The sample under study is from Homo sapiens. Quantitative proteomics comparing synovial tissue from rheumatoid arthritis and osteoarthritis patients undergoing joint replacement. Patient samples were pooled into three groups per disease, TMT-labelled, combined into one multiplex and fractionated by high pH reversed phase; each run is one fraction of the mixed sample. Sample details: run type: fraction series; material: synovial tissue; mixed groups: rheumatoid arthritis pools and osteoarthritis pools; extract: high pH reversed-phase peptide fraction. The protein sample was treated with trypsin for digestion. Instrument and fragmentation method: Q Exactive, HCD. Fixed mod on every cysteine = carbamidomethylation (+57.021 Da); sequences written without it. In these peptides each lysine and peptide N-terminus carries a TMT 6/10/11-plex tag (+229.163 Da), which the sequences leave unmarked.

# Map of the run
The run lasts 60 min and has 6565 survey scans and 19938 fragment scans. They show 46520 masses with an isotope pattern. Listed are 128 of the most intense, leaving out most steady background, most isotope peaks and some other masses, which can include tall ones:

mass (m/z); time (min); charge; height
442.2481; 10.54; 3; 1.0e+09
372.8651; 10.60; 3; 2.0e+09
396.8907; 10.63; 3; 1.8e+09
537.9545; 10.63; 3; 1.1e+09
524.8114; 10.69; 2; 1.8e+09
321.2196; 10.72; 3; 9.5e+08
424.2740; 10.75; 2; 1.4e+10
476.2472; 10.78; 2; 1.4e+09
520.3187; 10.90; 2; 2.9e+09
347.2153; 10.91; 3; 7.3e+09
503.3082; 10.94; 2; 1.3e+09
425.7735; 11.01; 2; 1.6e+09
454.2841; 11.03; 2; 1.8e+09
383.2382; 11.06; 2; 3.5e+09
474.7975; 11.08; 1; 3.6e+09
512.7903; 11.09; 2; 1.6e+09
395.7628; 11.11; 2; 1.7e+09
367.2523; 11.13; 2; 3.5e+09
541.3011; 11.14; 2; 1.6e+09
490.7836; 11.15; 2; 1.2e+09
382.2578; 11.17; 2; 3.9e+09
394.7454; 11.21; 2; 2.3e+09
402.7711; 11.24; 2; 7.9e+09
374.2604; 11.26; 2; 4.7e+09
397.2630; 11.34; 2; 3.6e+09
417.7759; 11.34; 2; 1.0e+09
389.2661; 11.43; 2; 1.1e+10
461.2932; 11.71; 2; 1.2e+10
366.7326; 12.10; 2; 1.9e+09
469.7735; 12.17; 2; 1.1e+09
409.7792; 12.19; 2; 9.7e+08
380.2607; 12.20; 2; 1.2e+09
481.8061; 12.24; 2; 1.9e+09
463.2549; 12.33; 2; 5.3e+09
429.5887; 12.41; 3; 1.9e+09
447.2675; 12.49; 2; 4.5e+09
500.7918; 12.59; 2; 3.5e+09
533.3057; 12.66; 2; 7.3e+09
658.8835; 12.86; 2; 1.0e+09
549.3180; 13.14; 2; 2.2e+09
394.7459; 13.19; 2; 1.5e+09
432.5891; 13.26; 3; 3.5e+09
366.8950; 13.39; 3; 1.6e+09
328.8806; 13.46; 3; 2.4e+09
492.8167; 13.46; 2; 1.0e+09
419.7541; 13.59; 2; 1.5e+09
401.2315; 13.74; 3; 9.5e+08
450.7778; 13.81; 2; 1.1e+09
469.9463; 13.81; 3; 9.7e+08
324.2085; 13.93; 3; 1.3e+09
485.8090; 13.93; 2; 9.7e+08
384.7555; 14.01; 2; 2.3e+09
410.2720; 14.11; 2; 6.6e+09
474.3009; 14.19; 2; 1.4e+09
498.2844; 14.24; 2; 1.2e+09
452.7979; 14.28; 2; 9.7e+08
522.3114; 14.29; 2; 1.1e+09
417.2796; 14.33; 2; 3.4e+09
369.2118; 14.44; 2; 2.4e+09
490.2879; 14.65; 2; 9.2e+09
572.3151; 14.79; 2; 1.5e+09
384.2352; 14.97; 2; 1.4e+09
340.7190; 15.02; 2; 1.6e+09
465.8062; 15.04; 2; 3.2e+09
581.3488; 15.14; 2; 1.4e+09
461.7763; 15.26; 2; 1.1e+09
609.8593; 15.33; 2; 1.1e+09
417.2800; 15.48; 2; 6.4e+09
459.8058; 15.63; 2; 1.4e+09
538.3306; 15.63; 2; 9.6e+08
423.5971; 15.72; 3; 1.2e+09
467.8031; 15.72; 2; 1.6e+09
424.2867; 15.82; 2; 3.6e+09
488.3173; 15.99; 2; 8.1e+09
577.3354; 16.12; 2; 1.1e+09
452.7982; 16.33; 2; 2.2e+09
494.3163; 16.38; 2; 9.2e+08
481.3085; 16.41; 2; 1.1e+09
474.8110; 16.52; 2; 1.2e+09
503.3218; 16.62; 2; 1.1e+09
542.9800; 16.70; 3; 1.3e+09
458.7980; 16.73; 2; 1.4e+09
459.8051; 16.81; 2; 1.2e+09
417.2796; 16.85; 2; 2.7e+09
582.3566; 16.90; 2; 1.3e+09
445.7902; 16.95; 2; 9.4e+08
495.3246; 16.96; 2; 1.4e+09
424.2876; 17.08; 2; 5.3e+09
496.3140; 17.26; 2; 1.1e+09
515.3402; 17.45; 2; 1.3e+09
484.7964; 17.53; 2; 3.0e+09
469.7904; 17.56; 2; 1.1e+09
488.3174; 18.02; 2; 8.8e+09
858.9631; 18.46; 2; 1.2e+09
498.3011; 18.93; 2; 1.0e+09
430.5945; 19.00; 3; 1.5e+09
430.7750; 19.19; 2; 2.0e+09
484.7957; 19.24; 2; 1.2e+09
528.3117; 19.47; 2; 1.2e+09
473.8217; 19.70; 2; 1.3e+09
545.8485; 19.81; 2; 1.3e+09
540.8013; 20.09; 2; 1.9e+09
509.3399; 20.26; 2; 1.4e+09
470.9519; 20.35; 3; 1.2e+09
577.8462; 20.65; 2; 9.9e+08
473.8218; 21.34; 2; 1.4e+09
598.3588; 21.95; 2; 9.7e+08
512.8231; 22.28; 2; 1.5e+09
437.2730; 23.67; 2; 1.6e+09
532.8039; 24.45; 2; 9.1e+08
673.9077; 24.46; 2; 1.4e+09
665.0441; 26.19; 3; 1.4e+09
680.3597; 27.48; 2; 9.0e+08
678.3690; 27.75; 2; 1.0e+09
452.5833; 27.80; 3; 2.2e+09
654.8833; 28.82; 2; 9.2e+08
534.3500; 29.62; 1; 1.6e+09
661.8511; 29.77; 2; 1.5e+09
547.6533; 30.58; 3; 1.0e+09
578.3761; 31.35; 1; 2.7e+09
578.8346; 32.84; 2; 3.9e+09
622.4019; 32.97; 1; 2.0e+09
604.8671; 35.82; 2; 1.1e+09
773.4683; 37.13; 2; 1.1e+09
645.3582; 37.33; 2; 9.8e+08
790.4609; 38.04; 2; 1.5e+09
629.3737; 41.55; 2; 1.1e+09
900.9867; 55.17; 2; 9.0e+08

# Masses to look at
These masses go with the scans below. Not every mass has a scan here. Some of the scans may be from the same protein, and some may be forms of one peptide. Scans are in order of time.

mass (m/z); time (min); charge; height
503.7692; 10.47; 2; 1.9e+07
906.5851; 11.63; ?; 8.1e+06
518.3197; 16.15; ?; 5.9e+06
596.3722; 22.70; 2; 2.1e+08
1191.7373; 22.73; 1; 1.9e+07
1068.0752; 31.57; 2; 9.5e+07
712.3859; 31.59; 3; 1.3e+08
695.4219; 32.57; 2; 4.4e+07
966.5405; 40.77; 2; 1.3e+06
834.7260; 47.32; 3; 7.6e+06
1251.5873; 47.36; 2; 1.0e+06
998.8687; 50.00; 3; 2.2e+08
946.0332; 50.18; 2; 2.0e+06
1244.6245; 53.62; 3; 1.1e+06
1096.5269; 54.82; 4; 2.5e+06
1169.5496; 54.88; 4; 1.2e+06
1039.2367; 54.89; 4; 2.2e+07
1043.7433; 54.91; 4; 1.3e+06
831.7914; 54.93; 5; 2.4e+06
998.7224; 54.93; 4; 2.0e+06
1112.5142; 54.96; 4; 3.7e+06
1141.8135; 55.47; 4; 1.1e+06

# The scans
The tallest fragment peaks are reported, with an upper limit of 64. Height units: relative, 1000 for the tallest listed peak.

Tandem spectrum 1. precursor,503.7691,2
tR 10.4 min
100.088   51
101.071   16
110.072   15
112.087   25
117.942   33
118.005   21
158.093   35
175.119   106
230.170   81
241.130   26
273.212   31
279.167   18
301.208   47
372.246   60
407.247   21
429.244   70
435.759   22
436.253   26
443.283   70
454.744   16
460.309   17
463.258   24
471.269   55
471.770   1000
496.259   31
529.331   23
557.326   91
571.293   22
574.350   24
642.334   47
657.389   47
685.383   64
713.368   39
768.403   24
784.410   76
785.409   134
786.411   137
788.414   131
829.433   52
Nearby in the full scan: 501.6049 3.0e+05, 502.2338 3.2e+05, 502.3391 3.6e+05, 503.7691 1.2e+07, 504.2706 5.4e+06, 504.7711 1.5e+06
Assigned peaks: y1 175.119, b1 301.208, b2 372.246, b3 443.283, b4 557.326, b5 685.383, y1-NH3 158.093, y5-CH4SO 571.293, y6-CH4SO 642.334, a1 273.212, a4 529.331, a5 657.389, prec-CH4SO^2 471.770, imm(Q) 101.071, imm(R-NH3) 112.087, whole tag 230.170
Peptide call: AAANQM(+15.99)R, probability 99%

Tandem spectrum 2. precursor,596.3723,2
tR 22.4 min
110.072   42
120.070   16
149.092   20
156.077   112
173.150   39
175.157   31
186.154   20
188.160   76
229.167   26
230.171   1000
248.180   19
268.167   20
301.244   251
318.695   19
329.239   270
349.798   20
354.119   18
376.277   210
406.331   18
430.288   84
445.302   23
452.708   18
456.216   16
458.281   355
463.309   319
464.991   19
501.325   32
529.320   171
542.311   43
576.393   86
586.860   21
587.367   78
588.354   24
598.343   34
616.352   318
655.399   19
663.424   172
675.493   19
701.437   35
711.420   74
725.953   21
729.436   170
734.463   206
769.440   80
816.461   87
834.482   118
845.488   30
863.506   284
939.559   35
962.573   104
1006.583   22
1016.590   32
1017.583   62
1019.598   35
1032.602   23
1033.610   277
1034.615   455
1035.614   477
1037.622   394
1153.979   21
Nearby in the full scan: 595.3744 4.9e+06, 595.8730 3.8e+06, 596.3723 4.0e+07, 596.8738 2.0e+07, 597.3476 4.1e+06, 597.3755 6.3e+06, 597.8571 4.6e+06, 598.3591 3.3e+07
Assigned peaks: y1 376.277, y2 463.309, y3 576.393, y4 663.424, y5 734.463, y6 863.506, b1 329.239, b2 458.281, b3 529.320, b4 616.352, b5 729.436, b6 816.461, y2-H2O 445.302, y6-H2O 845.488, b4-H2O 598.343, b5-H2O 711.420, a1 301.244, a2 430.288, a3 501.325, a4 588.354, a5 701.437, prec-H2O^2 587.367, whole tag 230.171
Peptide call: VEASISK, probability 99%

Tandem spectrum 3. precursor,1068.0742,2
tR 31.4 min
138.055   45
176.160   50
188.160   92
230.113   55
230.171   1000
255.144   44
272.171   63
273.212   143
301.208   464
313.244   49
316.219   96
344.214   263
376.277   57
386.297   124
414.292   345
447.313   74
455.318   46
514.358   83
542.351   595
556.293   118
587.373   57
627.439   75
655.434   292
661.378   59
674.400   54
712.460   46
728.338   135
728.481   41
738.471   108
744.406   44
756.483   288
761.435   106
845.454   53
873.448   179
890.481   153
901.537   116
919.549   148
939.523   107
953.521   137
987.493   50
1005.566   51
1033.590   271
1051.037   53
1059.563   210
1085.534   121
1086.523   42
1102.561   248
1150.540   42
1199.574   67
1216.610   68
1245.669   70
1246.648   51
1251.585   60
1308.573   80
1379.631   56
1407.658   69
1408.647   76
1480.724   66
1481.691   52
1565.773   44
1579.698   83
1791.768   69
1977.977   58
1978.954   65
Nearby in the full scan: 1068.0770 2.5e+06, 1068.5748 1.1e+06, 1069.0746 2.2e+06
Assigned peaks: y2 230.113, y3 587.373, y4 674.400, y5 761.435, y6 890.481, y8 1102.561, y9 1216.610, y11 1480.724, b1 301.208, b2 414.292, b3 542.351, b4 655.434, b5 756.483, b6 919.549, b7 1033.590, b9 1245.669, b13^2 953.521, y5-NH3 744.406, y6-NH3 873.448, y7-H2O 987.493, y8-NH3 1085.534, y9-NH3 1199.574, b5-H2O 738.471, b6-H2O 901.537, a1 273.212, a2 386.297, a3 514.358, a4 627.439, prec-NH3^2 1059.563, int(KP) 455.318, int(ESSK) 661.378, whole tag 230.171
Peptide call: AIQLTYNPDESSKPN, probability 99%

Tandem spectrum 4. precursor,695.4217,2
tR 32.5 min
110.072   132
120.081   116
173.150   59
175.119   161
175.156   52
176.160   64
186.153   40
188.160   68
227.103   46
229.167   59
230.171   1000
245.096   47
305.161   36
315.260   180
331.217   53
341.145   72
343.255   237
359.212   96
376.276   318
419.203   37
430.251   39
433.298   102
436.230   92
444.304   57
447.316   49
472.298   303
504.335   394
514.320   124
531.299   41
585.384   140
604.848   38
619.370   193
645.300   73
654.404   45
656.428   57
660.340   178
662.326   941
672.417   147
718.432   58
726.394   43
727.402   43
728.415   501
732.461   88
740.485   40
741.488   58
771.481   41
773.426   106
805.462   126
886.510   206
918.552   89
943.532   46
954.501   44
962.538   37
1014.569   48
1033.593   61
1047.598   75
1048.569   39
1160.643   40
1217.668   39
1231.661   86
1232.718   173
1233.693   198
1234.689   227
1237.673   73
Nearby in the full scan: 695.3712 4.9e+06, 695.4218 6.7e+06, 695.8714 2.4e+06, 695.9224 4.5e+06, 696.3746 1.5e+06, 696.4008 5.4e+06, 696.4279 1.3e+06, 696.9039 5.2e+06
Assigned peaks: y1 376.276, y2 447.316, y3 504.335, y4 619.370, y5 718.432, y6 805.462, y7 918.552, y8 1047.598, b1 343.255, b2 472.298, b3 585.384, b4 672.417, b5 771.481, b6 886.510, b7 943.532, b8 1014.569, b4-H2O 654.404, a1 315.260, a2 444.304, whole tag 230.171
Peptide call: LELSVDGAK, probability 99%
Probable co-eluting peptide: EATELWGK, charge 2, m/z 696.40; its peaks: b2 430.251, y2 433.298, b3 531.299, b4 660.340, y4 732.461, b5 773.426, y7 1033.593

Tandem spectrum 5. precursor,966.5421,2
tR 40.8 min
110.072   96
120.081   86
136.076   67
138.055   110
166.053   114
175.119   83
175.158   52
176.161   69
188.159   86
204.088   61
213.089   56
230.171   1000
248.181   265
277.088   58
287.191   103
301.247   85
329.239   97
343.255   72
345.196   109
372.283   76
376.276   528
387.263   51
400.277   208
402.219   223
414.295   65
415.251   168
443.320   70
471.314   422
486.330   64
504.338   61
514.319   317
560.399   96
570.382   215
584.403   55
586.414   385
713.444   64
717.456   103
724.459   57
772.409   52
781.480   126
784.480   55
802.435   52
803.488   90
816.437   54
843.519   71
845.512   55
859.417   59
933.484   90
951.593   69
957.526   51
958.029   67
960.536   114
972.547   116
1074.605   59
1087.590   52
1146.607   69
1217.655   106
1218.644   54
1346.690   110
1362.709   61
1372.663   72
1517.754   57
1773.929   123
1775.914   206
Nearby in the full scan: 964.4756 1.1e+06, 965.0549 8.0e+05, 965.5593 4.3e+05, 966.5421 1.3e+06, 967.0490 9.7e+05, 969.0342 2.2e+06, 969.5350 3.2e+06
Assigned peaks: y1 376.276, y3 586.414, y6 843.519, y7 972.547, y8 1087.590, y10 1362.709, b1 287.191, b2 400.277, b3 471.314, b4 570.382, b5 717.456, b6 845.512, b7 960.536, b9 1146.607, b10 1217.655, b11 1346.690, a2 372.283, a3 443.320, prec-H2O^2 957.526, prec-NH3^2 958.029, imm(F) 120.081, whole tag 230.171
Peptide call: GLAVFQDEGAEPLK, probability 99%

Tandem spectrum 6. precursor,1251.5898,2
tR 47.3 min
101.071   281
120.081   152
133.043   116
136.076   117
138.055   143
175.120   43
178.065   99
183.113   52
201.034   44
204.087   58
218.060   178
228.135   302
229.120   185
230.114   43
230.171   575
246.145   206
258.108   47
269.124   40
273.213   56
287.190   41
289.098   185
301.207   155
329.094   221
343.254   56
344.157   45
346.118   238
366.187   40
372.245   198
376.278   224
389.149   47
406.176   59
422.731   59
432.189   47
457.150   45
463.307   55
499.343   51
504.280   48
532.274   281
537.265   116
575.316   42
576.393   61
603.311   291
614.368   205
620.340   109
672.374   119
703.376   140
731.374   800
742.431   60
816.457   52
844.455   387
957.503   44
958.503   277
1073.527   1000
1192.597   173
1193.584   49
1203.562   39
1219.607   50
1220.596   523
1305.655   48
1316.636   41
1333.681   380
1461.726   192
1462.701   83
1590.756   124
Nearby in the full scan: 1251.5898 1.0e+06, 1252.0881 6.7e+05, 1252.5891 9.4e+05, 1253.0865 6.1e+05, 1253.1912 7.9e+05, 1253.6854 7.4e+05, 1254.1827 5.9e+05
Assigned peaks: y2 246.145, y3 406.176, b1 301.207, b2 372.245, b3 532.274, b4 603.311, b5 731.374, b6 844.455, b7 958.503, b8 1073.527, b9 1220.596, b10 1333.681, b11 1461.726, y2-H2O 228.135, y2-NH3 229.120, y3-NH3 389.149, b9-NH3 1203.562, b10-NH3 1316.636, a1 273.213, a3 504.280, a4 575.316, a5 703.376, a6 816.457, a9 1192.597, int(GC) 218.060, int(TQ) 230.114, int(QE) 258.108, int(CQ) 289.098, int(GTQG) 344.157, int(QGC) 346.118, imm(Q) 101.071, imm(F) 120.081, imm(C(cam)) 133.043, imm(Y) 136.076, whole tag 230.171
Peptide call: AACAQLNDFLQEYGTQGCQV, probability 99%

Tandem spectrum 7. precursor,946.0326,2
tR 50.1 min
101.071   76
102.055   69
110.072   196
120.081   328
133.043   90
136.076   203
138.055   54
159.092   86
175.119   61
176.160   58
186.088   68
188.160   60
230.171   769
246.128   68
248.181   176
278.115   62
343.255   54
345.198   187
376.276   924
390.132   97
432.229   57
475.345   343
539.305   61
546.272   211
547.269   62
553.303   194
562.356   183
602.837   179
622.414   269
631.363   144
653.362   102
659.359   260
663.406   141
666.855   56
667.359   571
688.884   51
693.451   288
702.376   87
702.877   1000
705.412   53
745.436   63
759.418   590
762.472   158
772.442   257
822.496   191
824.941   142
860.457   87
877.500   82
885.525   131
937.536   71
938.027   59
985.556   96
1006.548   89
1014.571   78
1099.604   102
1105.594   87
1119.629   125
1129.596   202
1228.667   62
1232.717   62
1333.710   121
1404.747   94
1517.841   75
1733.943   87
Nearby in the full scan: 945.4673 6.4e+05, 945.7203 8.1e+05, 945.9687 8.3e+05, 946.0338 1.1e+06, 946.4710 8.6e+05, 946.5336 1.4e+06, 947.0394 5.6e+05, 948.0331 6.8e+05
Assigned peaks: y1 376.276, y2 562.356, y3 663.406, y4 762.472, y5 877.500, y6 1006.548, y7 1119.629, y8 1232.717, b1 345.198, b2 432.229, b3 546.272, b4 659.359, b5 772.442, b6 885.525, b7 1014.571, b8 1129.596, b9 1228.667, a4 631.363, imm(E) 102.055, imm(W) 159.092, whole tag 230.171
Peptide call: DSNLLLEDVTWK, probability 99%

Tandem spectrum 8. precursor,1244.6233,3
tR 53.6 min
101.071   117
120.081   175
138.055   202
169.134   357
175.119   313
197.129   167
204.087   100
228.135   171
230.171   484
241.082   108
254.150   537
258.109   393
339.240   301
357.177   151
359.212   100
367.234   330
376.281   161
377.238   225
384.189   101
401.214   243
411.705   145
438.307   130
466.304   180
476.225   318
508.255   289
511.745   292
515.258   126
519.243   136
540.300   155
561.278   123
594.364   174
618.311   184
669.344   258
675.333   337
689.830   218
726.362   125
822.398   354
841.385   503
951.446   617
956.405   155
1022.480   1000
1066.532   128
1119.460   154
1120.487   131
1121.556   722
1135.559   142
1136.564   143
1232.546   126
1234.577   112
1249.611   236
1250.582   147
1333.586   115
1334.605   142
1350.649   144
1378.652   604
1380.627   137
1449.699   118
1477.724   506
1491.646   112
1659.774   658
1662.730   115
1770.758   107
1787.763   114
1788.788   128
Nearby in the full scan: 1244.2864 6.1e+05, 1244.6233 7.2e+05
Assigned peaks: y1 175.119, y3 401.214, y4 515.258, y6 841.385, y7 956.405, y8 1119.460, y9 1232.546, y10 1333.586, y14 1659.774, b1 359.212, b2 519.243, b3 618.311, b4 675.333, b5 822.398, b6 951.446, b7 1022.480, b8 1121.556, b9 1249.611, b10 1378.652, b11 1477.724, y3-NH3 384.189, a10 1350.649, int(VP-CO) 169.134, int(VP) 197.129, int(VQ) 228.135, int(PVG) 254.150, int(QE) 258.109, int(VQE) 357.177, int(PVGL) 367.234, int(PVGLV) 466.304, int(PVGLVQ) 594.364, imm(Q) 101.071, imm(F) 120.081, whole tag 230.171
Peptide call: ECVGFEAVQEVPVGLVQPASATLYDYYNPER isolated at M+2, probability 95%

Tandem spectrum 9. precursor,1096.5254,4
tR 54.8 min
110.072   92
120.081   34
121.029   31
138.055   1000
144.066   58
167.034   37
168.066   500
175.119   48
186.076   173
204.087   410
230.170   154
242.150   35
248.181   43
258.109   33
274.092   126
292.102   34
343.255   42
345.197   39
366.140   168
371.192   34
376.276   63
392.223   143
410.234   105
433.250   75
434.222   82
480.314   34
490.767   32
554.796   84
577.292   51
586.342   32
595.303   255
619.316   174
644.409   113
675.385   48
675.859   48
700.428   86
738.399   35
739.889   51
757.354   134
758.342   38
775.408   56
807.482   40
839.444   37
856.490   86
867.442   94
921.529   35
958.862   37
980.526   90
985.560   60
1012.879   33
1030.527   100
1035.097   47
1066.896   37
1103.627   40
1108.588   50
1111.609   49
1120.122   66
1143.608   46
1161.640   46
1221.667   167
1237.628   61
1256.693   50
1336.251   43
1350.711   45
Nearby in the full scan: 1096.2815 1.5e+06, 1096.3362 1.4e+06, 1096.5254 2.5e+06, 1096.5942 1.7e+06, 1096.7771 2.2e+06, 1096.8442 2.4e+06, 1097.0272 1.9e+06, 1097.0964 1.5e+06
Assigned peaks: y1 376.276, b1 345.197, b3 586.342, b7 1030.527, b8 1143.608, b9 1256.693, oxonium HexNAc fragment 138.055, oxonium HexNAc fragment 144.066, oxonium HexNAc-2H2O 168.066, oxonium HexNAc-H2O 186.076, oxonium HexNAc 204.087, oxonium HexHexNAc 366.140, Y0^2 1120.122, Y1^2 1221.667, int(LQ) 242.150, imm(H) 110.072, whole tag 230.170
Peptide call: DLQSLEDILHQVENK with an N-glycan of about 2143 Da, composition not settled, taking the precursor as the M+1 isotope peak, probability 90%

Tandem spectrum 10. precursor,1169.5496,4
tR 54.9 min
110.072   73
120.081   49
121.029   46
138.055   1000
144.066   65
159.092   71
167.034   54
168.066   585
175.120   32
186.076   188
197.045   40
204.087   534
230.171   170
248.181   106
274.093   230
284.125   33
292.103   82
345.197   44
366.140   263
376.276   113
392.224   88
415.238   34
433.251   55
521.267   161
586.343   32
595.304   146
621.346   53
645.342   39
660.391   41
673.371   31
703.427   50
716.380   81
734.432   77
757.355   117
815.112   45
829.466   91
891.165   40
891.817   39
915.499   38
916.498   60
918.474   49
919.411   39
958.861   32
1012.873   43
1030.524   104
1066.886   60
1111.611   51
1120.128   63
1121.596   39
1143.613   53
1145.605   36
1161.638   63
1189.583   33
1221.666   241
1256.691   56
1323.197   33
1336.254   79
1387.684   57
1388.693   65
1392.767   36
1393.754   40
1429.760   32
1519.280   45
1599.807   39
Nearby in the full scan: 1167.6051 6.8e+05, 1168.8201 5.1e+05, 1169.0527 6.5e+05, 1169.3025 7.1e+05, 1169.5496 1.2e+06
Assigned peaks: y1 376.276, b1 345.197, b3 586.343, b4 673.371, b6 915.499, b7 1030.524, b8 1143.613, b9 1256.691, b10 1393.754, y5-NH3 829.466, y5-NH3^2 415.238, oxonium HexNAc fragment 138.055, oxonium HexNAc fragment 144.066, oxonium HexNAc-2H2O 168.066, oxonium HexNAc-H2O 186.076, oxonium HexNAc 204.087, oxonium NeuAc-H2O 274.093, oxonium NeuAc 292.103, oxonium HexHexNAc 366.140, Y0^2 1120.128, Y1^2 1221.666, Y2^2 1323.197, imm(H) 110.072, whole tag 230.171
Peptide call: DLQSLEDILHQVENK, glycosylated (about 2434 Da of glycan, composition uncertain), taking the precursor as the M+2 isotope peak, probability 90%

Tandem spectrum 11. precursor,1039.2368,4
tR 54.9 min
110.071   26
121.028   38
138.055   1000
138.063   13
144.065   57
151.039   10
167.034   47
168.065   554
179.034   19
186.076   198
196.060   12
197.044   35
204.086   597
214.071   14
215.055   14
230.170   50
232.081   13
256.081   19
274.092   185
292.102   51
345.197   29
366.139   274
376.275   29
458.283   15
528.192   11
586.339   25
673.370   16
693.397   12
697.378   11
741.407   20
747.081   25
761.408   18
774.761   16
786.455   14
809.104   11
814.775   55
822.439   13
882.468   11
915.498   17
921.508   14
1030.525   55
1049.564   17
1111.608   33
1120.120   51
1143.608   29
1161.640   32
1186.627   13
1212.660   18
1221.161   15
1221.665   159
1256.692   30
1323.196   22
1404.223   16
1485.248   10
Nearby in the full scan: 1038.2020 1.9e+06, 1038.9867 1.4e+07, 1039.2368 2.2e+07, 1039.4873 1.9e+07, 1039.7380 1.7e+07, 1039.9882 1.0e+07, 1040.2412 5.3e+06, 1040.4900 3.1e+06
Assigned peaks: y1 376.275, b1 345.197, b2 458.283, b3 586.339, b4 673.370, b5 786.455, b6 915.498, b7 1030.525, b8 1143.608, b9 1256.692, b10^2 697.378, b11^2 761.408, oxonium HexNAc fragment 138.055, oxonium HexNAc fragment 144.065, oxonium HexNAc-2H2O 168.065, oxonium HexNAc-H2O 186.076, oxonium HexNAc 204.086, oxonium NeuAc-H2O 274.092, oxonium NeuAc 292.102, oxonium HexHexNAc 366.139, oxonium Hex2HexNAc 528.192, Y0^3 747.081, Y1^3 814.775, Y0^2 1120.120, Y1^2 1221.665, Y2^2 1323.196, Y3^2 1404.223, Y4^2 1485.248, imm(H) 110.071, whole tag 230.170
Peptide call: DLQSLEDILHQVEN(+1913.68)K isolated at M+1, probability 90%

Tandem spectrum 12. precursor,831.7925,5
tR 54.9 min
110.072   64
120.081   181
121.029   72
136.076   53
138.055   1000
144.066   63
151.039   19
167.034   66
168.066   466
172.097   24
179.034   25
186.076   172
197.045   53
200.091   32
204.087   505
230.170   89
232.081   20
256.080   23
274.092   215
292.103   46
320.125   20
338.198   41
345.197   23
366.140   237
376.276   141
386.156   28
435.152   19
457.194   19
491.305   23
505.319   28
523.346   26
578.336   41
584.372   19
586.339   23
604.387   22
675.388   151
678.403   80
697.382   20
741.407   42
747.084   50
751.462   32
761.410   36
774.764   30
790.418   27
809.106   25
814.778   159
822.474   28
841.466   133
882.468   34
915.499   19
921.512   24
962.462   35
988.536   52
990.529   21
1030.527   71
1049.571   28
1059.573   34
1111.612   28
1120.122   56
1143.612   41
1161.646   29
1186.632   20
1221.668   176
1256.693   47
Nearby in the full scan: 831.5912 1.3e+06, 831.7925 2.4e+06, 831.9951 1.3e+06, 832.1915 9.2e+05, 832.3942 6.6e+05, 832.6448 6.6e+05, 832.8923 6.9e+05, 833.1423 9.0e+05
Assigned peaks: y1 376.276, b1 345.197, b3 586.339, b6 915.499, b7 1030.527, b8 1143.612, b9 1256.693, b10^2 697.382, b11^2 761.410, oxonium HexNAc fragment 138.055, oxonium HexNAc fragment 144.066, oxonium HexNAc-2H2O 168.066, oxonium HexNAc-H2O 186.076, oxonium HexNAc 204.087, oxonium NeuAc-H2O 274.092, oxonium NeuAc 292.103, oxonium HexHexNAc 366.140, Y0^3 747.084, Y1^3 814.778, Y0^2 1120.122, Y1^2 1221.668, imm(H) 110.072, whole tag 230.170
Peptide call: DLQSLEDILHQVEN(+1913.68)K isolated at M+2, probability 90%

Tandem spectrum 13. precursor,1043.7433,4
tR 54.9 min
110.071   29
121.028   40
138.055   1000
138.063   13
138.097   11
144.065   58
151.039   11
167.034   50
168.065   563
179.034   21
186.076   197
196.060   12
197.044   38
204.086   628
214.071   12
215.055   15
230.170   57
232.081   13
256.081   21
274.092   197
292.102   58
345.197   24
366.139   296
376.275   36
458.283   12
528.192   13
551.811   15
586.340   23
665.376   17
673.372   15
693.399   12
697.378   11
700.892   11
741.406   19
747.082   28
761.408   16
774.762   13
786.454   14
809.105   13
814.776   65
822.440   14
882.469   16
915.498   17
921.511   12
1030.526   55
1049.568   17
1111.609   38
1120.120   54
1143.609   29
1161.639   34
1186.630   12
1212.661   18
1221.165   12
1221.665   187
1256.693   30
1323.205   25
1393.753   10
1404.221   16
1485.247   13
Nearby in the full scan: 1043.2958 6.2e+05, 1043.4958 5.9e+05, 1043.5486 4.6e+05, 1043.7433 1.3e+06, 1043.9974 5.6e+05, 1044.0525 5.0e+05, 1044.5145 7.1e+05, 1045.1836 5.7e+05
Assigned peaks: y1 376.275, b1 345.197, b2 458.283, b3 586.340, b4 673.372, b5 786.454, b6 915.498, b7 1030.526, b8 1143.609, b9 1256.693, b10 1393.753, b10^2 697.378, b11^2 761.408, y13-H2O^2 882.469, oxonium HexNAc fragment 138.055, oxonium HexNAc fragment 144.065, oxonium HexNAc-2H2O 168.065, oxonium HexNAc-H2O 186.076, oxonium HexNAc 204.086, oxonium HexHexNAc 366.139, oxonium Hex2HexNAc 528.192, Y0^3 747.082, Y1^3 814.776, Y0^2 1120.120, Y1^2 1221.665, Y2^2 1323.205, Y3^2 1404.221, Y4^2 1485.247, imm(H) 110.071, whole tag 230.170
Peptide call: DLQSLEDILHQVENK carrying about 1931 Da of N-glycan of unsettled composition, taking the precursor as the M+2 isotope peak, probability 90%

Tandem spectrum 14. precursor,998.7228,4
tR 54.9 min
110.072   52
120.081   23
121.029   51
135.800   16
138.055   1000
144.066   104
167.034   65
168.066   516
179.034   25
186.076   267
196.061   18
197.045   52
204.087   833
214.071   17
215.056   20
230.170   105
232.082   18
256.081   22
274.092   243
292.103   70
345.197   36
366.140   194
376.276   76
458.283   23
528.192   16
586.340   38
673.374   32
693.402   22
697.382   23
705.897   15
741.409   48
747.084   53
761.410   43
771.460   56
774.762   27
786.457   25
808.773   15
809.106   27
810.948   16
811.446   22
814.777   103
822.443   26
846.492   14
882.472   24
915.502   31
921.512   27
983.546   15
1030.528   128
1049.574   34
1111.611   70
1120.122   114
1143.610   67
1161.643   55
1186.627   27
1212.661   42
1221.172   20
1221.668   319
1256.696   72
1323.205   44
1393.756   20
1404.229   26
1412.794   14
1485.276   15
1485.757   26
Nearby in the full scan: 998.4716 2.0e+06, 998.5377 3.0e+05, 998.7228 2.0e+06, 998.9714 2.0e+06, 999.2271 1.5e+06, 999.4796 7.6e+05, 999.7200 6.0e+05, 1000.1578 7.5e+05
Assigned peaks: y1 376.276, y5 846.492, y6 983.546, b1 345.197, b2 458.283, b3 586.340, b4 673.374, b5 786.457, b6 915.502, b7 1030.528, b8 1143.610, b9 1256.696, b10 1393.756, b10^2 697.382, b11^2 761.410, b12^2 810.948, y13-H2O^2 882.472, oxonium HexNAc fragment 138.055, oxonium HexNAc fragment 144.066, oxonium HexNAc-2H2O 168.066, oxonium HexNAc-H2O 186.076, oxonium HexNAc 204.087, oxonium NeuAc-H2O 274.092, oxonium NeuAc 292.103, oxonium HexHexNAc 366.140, oxonium Hex2HexNAc 528.192, Y0^3 747.084, Y1^3 814.777, Y0^2 1120.122, Y1^2 1221.668, Y2^2 1323.205, Y3^2 1404.229, imm(H) 110.072, whole tag 230.170, b12^2+i 811.446
Peptide call: DLQSLEDILHQVEN(+1751.62)K isolated at M+1, probability 90%

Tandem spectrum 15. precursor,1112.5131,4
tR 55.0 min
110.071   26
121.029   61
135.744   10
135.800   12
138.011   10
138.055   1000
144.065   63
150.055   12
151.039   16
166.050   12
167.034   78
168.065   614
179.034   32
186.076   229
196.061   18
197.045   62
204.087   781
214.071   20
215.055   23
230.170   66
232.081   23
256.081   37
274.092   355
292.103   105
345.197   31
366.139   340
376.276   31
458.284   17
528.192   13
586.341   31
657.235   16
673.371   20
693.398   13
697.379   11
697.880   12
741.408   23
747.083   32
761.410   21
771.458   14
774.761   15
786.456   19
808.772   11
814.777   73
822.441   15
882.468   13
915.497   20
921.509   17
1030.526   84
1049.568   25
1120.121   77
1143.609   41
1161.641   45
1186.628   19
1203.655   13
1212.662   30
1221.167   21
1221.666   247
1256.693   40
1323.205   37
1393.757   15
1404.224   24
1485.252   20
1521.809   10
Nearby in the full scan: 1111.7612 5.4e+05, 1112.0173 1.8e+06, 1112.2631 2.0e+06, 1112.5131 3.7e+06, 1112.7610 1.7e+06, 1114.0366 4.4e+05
Assigned peaks: y1 376.276, b1 345.197, b2 458.284, b3 586.341, b4 673.371, b5 786.456, b6 915.497, b7 1030.526, b8 1143.609, b9 1256.693, b10 1393.757, b10^2 697.379, b11 1521.809, b11^2 761.410, oxonium HexNAc fragment 138.055, oxonium HexNAc fragment 144.065, oxonium HexNAc-2H2O 168.065, oxonium HexNAc-H2O 186.076, oxonium HexNAc 204.087, oxonium NeuAc-H2O 274.092, oxonium NeuAc 292.103, oxonium HexHexNAc 366.139, oxonium Hex2HexNAc 528.192, oxonium HexHexNAcNeuAc 657.235, Y0^3 747.083, Y1^3 814.777, Y0^2 1120.121, Y1^2 1221.666, Y2^2 1323.205, Y3^2 1404.224, Y4^2 1485.252, imm(H) 110.071, whole tag 230.170, b10^2+i 697.880
Peptide call: DLQSLEDILHQVENK, glycosylated (about 2206 Da of glycan, composition uncertain), taking the precursor as the M+2 isotope peak, probability 90%

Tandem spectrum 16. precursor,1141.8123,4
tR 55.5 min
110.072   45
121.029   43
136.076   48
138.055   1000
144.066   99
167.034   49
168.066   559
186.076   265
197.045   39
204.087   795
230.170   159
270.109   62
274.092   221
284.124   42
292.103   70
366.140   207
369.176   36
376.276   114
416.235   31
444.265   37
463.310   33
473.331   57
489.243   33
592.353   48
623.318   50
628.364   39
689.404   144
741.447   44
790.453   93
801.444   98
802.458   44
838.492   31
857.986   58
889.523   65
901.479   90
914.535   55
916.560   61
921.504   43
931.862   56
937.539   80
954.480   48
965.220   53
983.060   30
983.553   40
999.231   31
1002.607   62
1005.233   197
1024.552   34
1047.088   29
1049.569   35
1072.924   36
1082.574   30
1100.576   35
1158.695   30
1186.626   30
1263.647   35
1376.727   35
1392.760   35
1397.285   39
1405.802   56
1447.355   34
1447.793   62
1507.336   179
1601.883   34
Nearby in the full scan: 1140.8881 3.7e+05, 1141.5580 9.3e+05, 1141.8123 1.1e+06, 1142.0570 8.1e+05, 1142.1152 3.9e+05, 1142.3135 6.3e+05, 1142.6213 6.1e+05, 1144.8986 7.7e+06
Assigned peaks: y1 376.276, y6 983.553, b2 444.265, b4 916.560, b10 1601.883, b10^2 801.444, b11^2 857.986, b12^2 914.535, b13^2 983.060, b14^2 1047.088, oxonium HexNAc fragment 138.055, oxonium HexNAc fragment 144.066, oxonium HexNAc-2H2O 168.066, oxonium HexNAc-H2O 186.076, oxonium HexNAc 204.087, oxonium NeuAc-H2O 274.092, oxonium NeuAc 292.103, oxonium HexHexNAc 366.140, Y0^3 937.539, Y1^3 1005.233, Y2^3 1072.924, Y0^2 1405.802, Y1^2 1507.336, imm(H) 110.072, whole tag 230.170
Peptide call: VDKDLQSLEDILHQVEN(+1751.62)K isolated at M+2, probability 90%

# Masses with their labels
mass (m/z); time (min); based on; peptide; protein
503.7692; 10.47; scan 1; AAANQM(+15.99)R; C4A (or a close relative)
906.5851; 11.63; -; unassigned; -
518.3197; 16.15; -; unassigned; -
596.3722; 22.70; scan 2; VEASISK; C4A (or a close relative)
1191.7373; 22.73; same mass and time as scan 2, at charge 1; VEASISK; C4A (or a close relative)
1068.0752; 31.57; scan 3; AIQLTYNPDESSKPN; FGG
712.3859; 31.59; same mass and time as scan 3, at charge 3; AIQLTYNPDESSKPN; FGG
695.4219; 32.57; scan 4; LELSVDGAK; C4A (or a close relative)
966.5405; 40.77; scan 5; GLAVFQDEGAEPLK; C4A (or a close relative)
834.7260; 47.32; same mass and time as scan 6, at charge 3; AACAQLNDFLQEYGTQGCQV; C4A (or a close relative)
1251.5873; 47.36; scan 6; AACAQLNDFLQEYGTQGCQV; C4A (or a close relative)
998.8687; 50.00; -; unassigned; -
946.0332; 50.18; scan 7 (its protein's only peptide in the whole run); DSNLLLEDVTWK; PDPR (rests on one peptide)
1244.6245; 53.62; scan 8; ECVGFEAVQEVPVGLVQPASATLYDYYNPER isolated at M+2; C4A (or a close relative)
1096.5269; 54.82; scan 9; DLQSLEDILHQVENK plus an N-glycan near 2143 Da; its composition is open, taking the precursor as the M+1 isotope peak; FGG
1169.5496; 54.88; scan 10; DLQSLEDILHQVENK, glycosylated (about 2434 Da of glycan, composition uncertain), taking the precursor as the M+2 isotope peak; FGG
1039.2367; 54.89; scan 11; DLQSLEDILHQVEN(+1913.68)K isolated at M+1; FGG
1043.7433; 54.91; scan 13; DLQSLEDILHQVENK plus an N-glycan near 1931 Da; its composition is open, taking the precursor as the M+2 isotope peak; FGG
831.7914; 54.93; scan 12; DLQSLEDILHQVEN(+1913.68)K isolated at M+2; FGG
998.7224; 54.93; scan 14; DLQSLEDILHQVEN(+1751.62)K isolated at M+1; FGG
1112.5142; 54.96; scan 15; DLQSLEDILHQVENK plus an N-glycan near 2206 Da; its composition is open, taking the precursor as the M+2 isotope peak; FGG
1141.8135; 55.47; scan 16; VDKDLQSLEDILHQVEN(+1751.62)K isolated at M+2; FGG

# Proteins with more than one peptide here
- Scans 1, 2, 4, 5, 6 and 8: 6 peptides of Complement C4-A (C4A, P0C0L4). These scans cover residues 571-579, 1152-1165, 1168-1174, 1534-1564, 1659-1665 and 1725-1744 of its 1744 residues. Each could also come from a close relative.
- Scans 3, 9, 10, 11, 12, 13, 14, 15 and 16: 3 peptides of Fibrinogen gamma chain (FGG, P02679). These scans cover residues 62-79 and 89-103 of its 453 residues.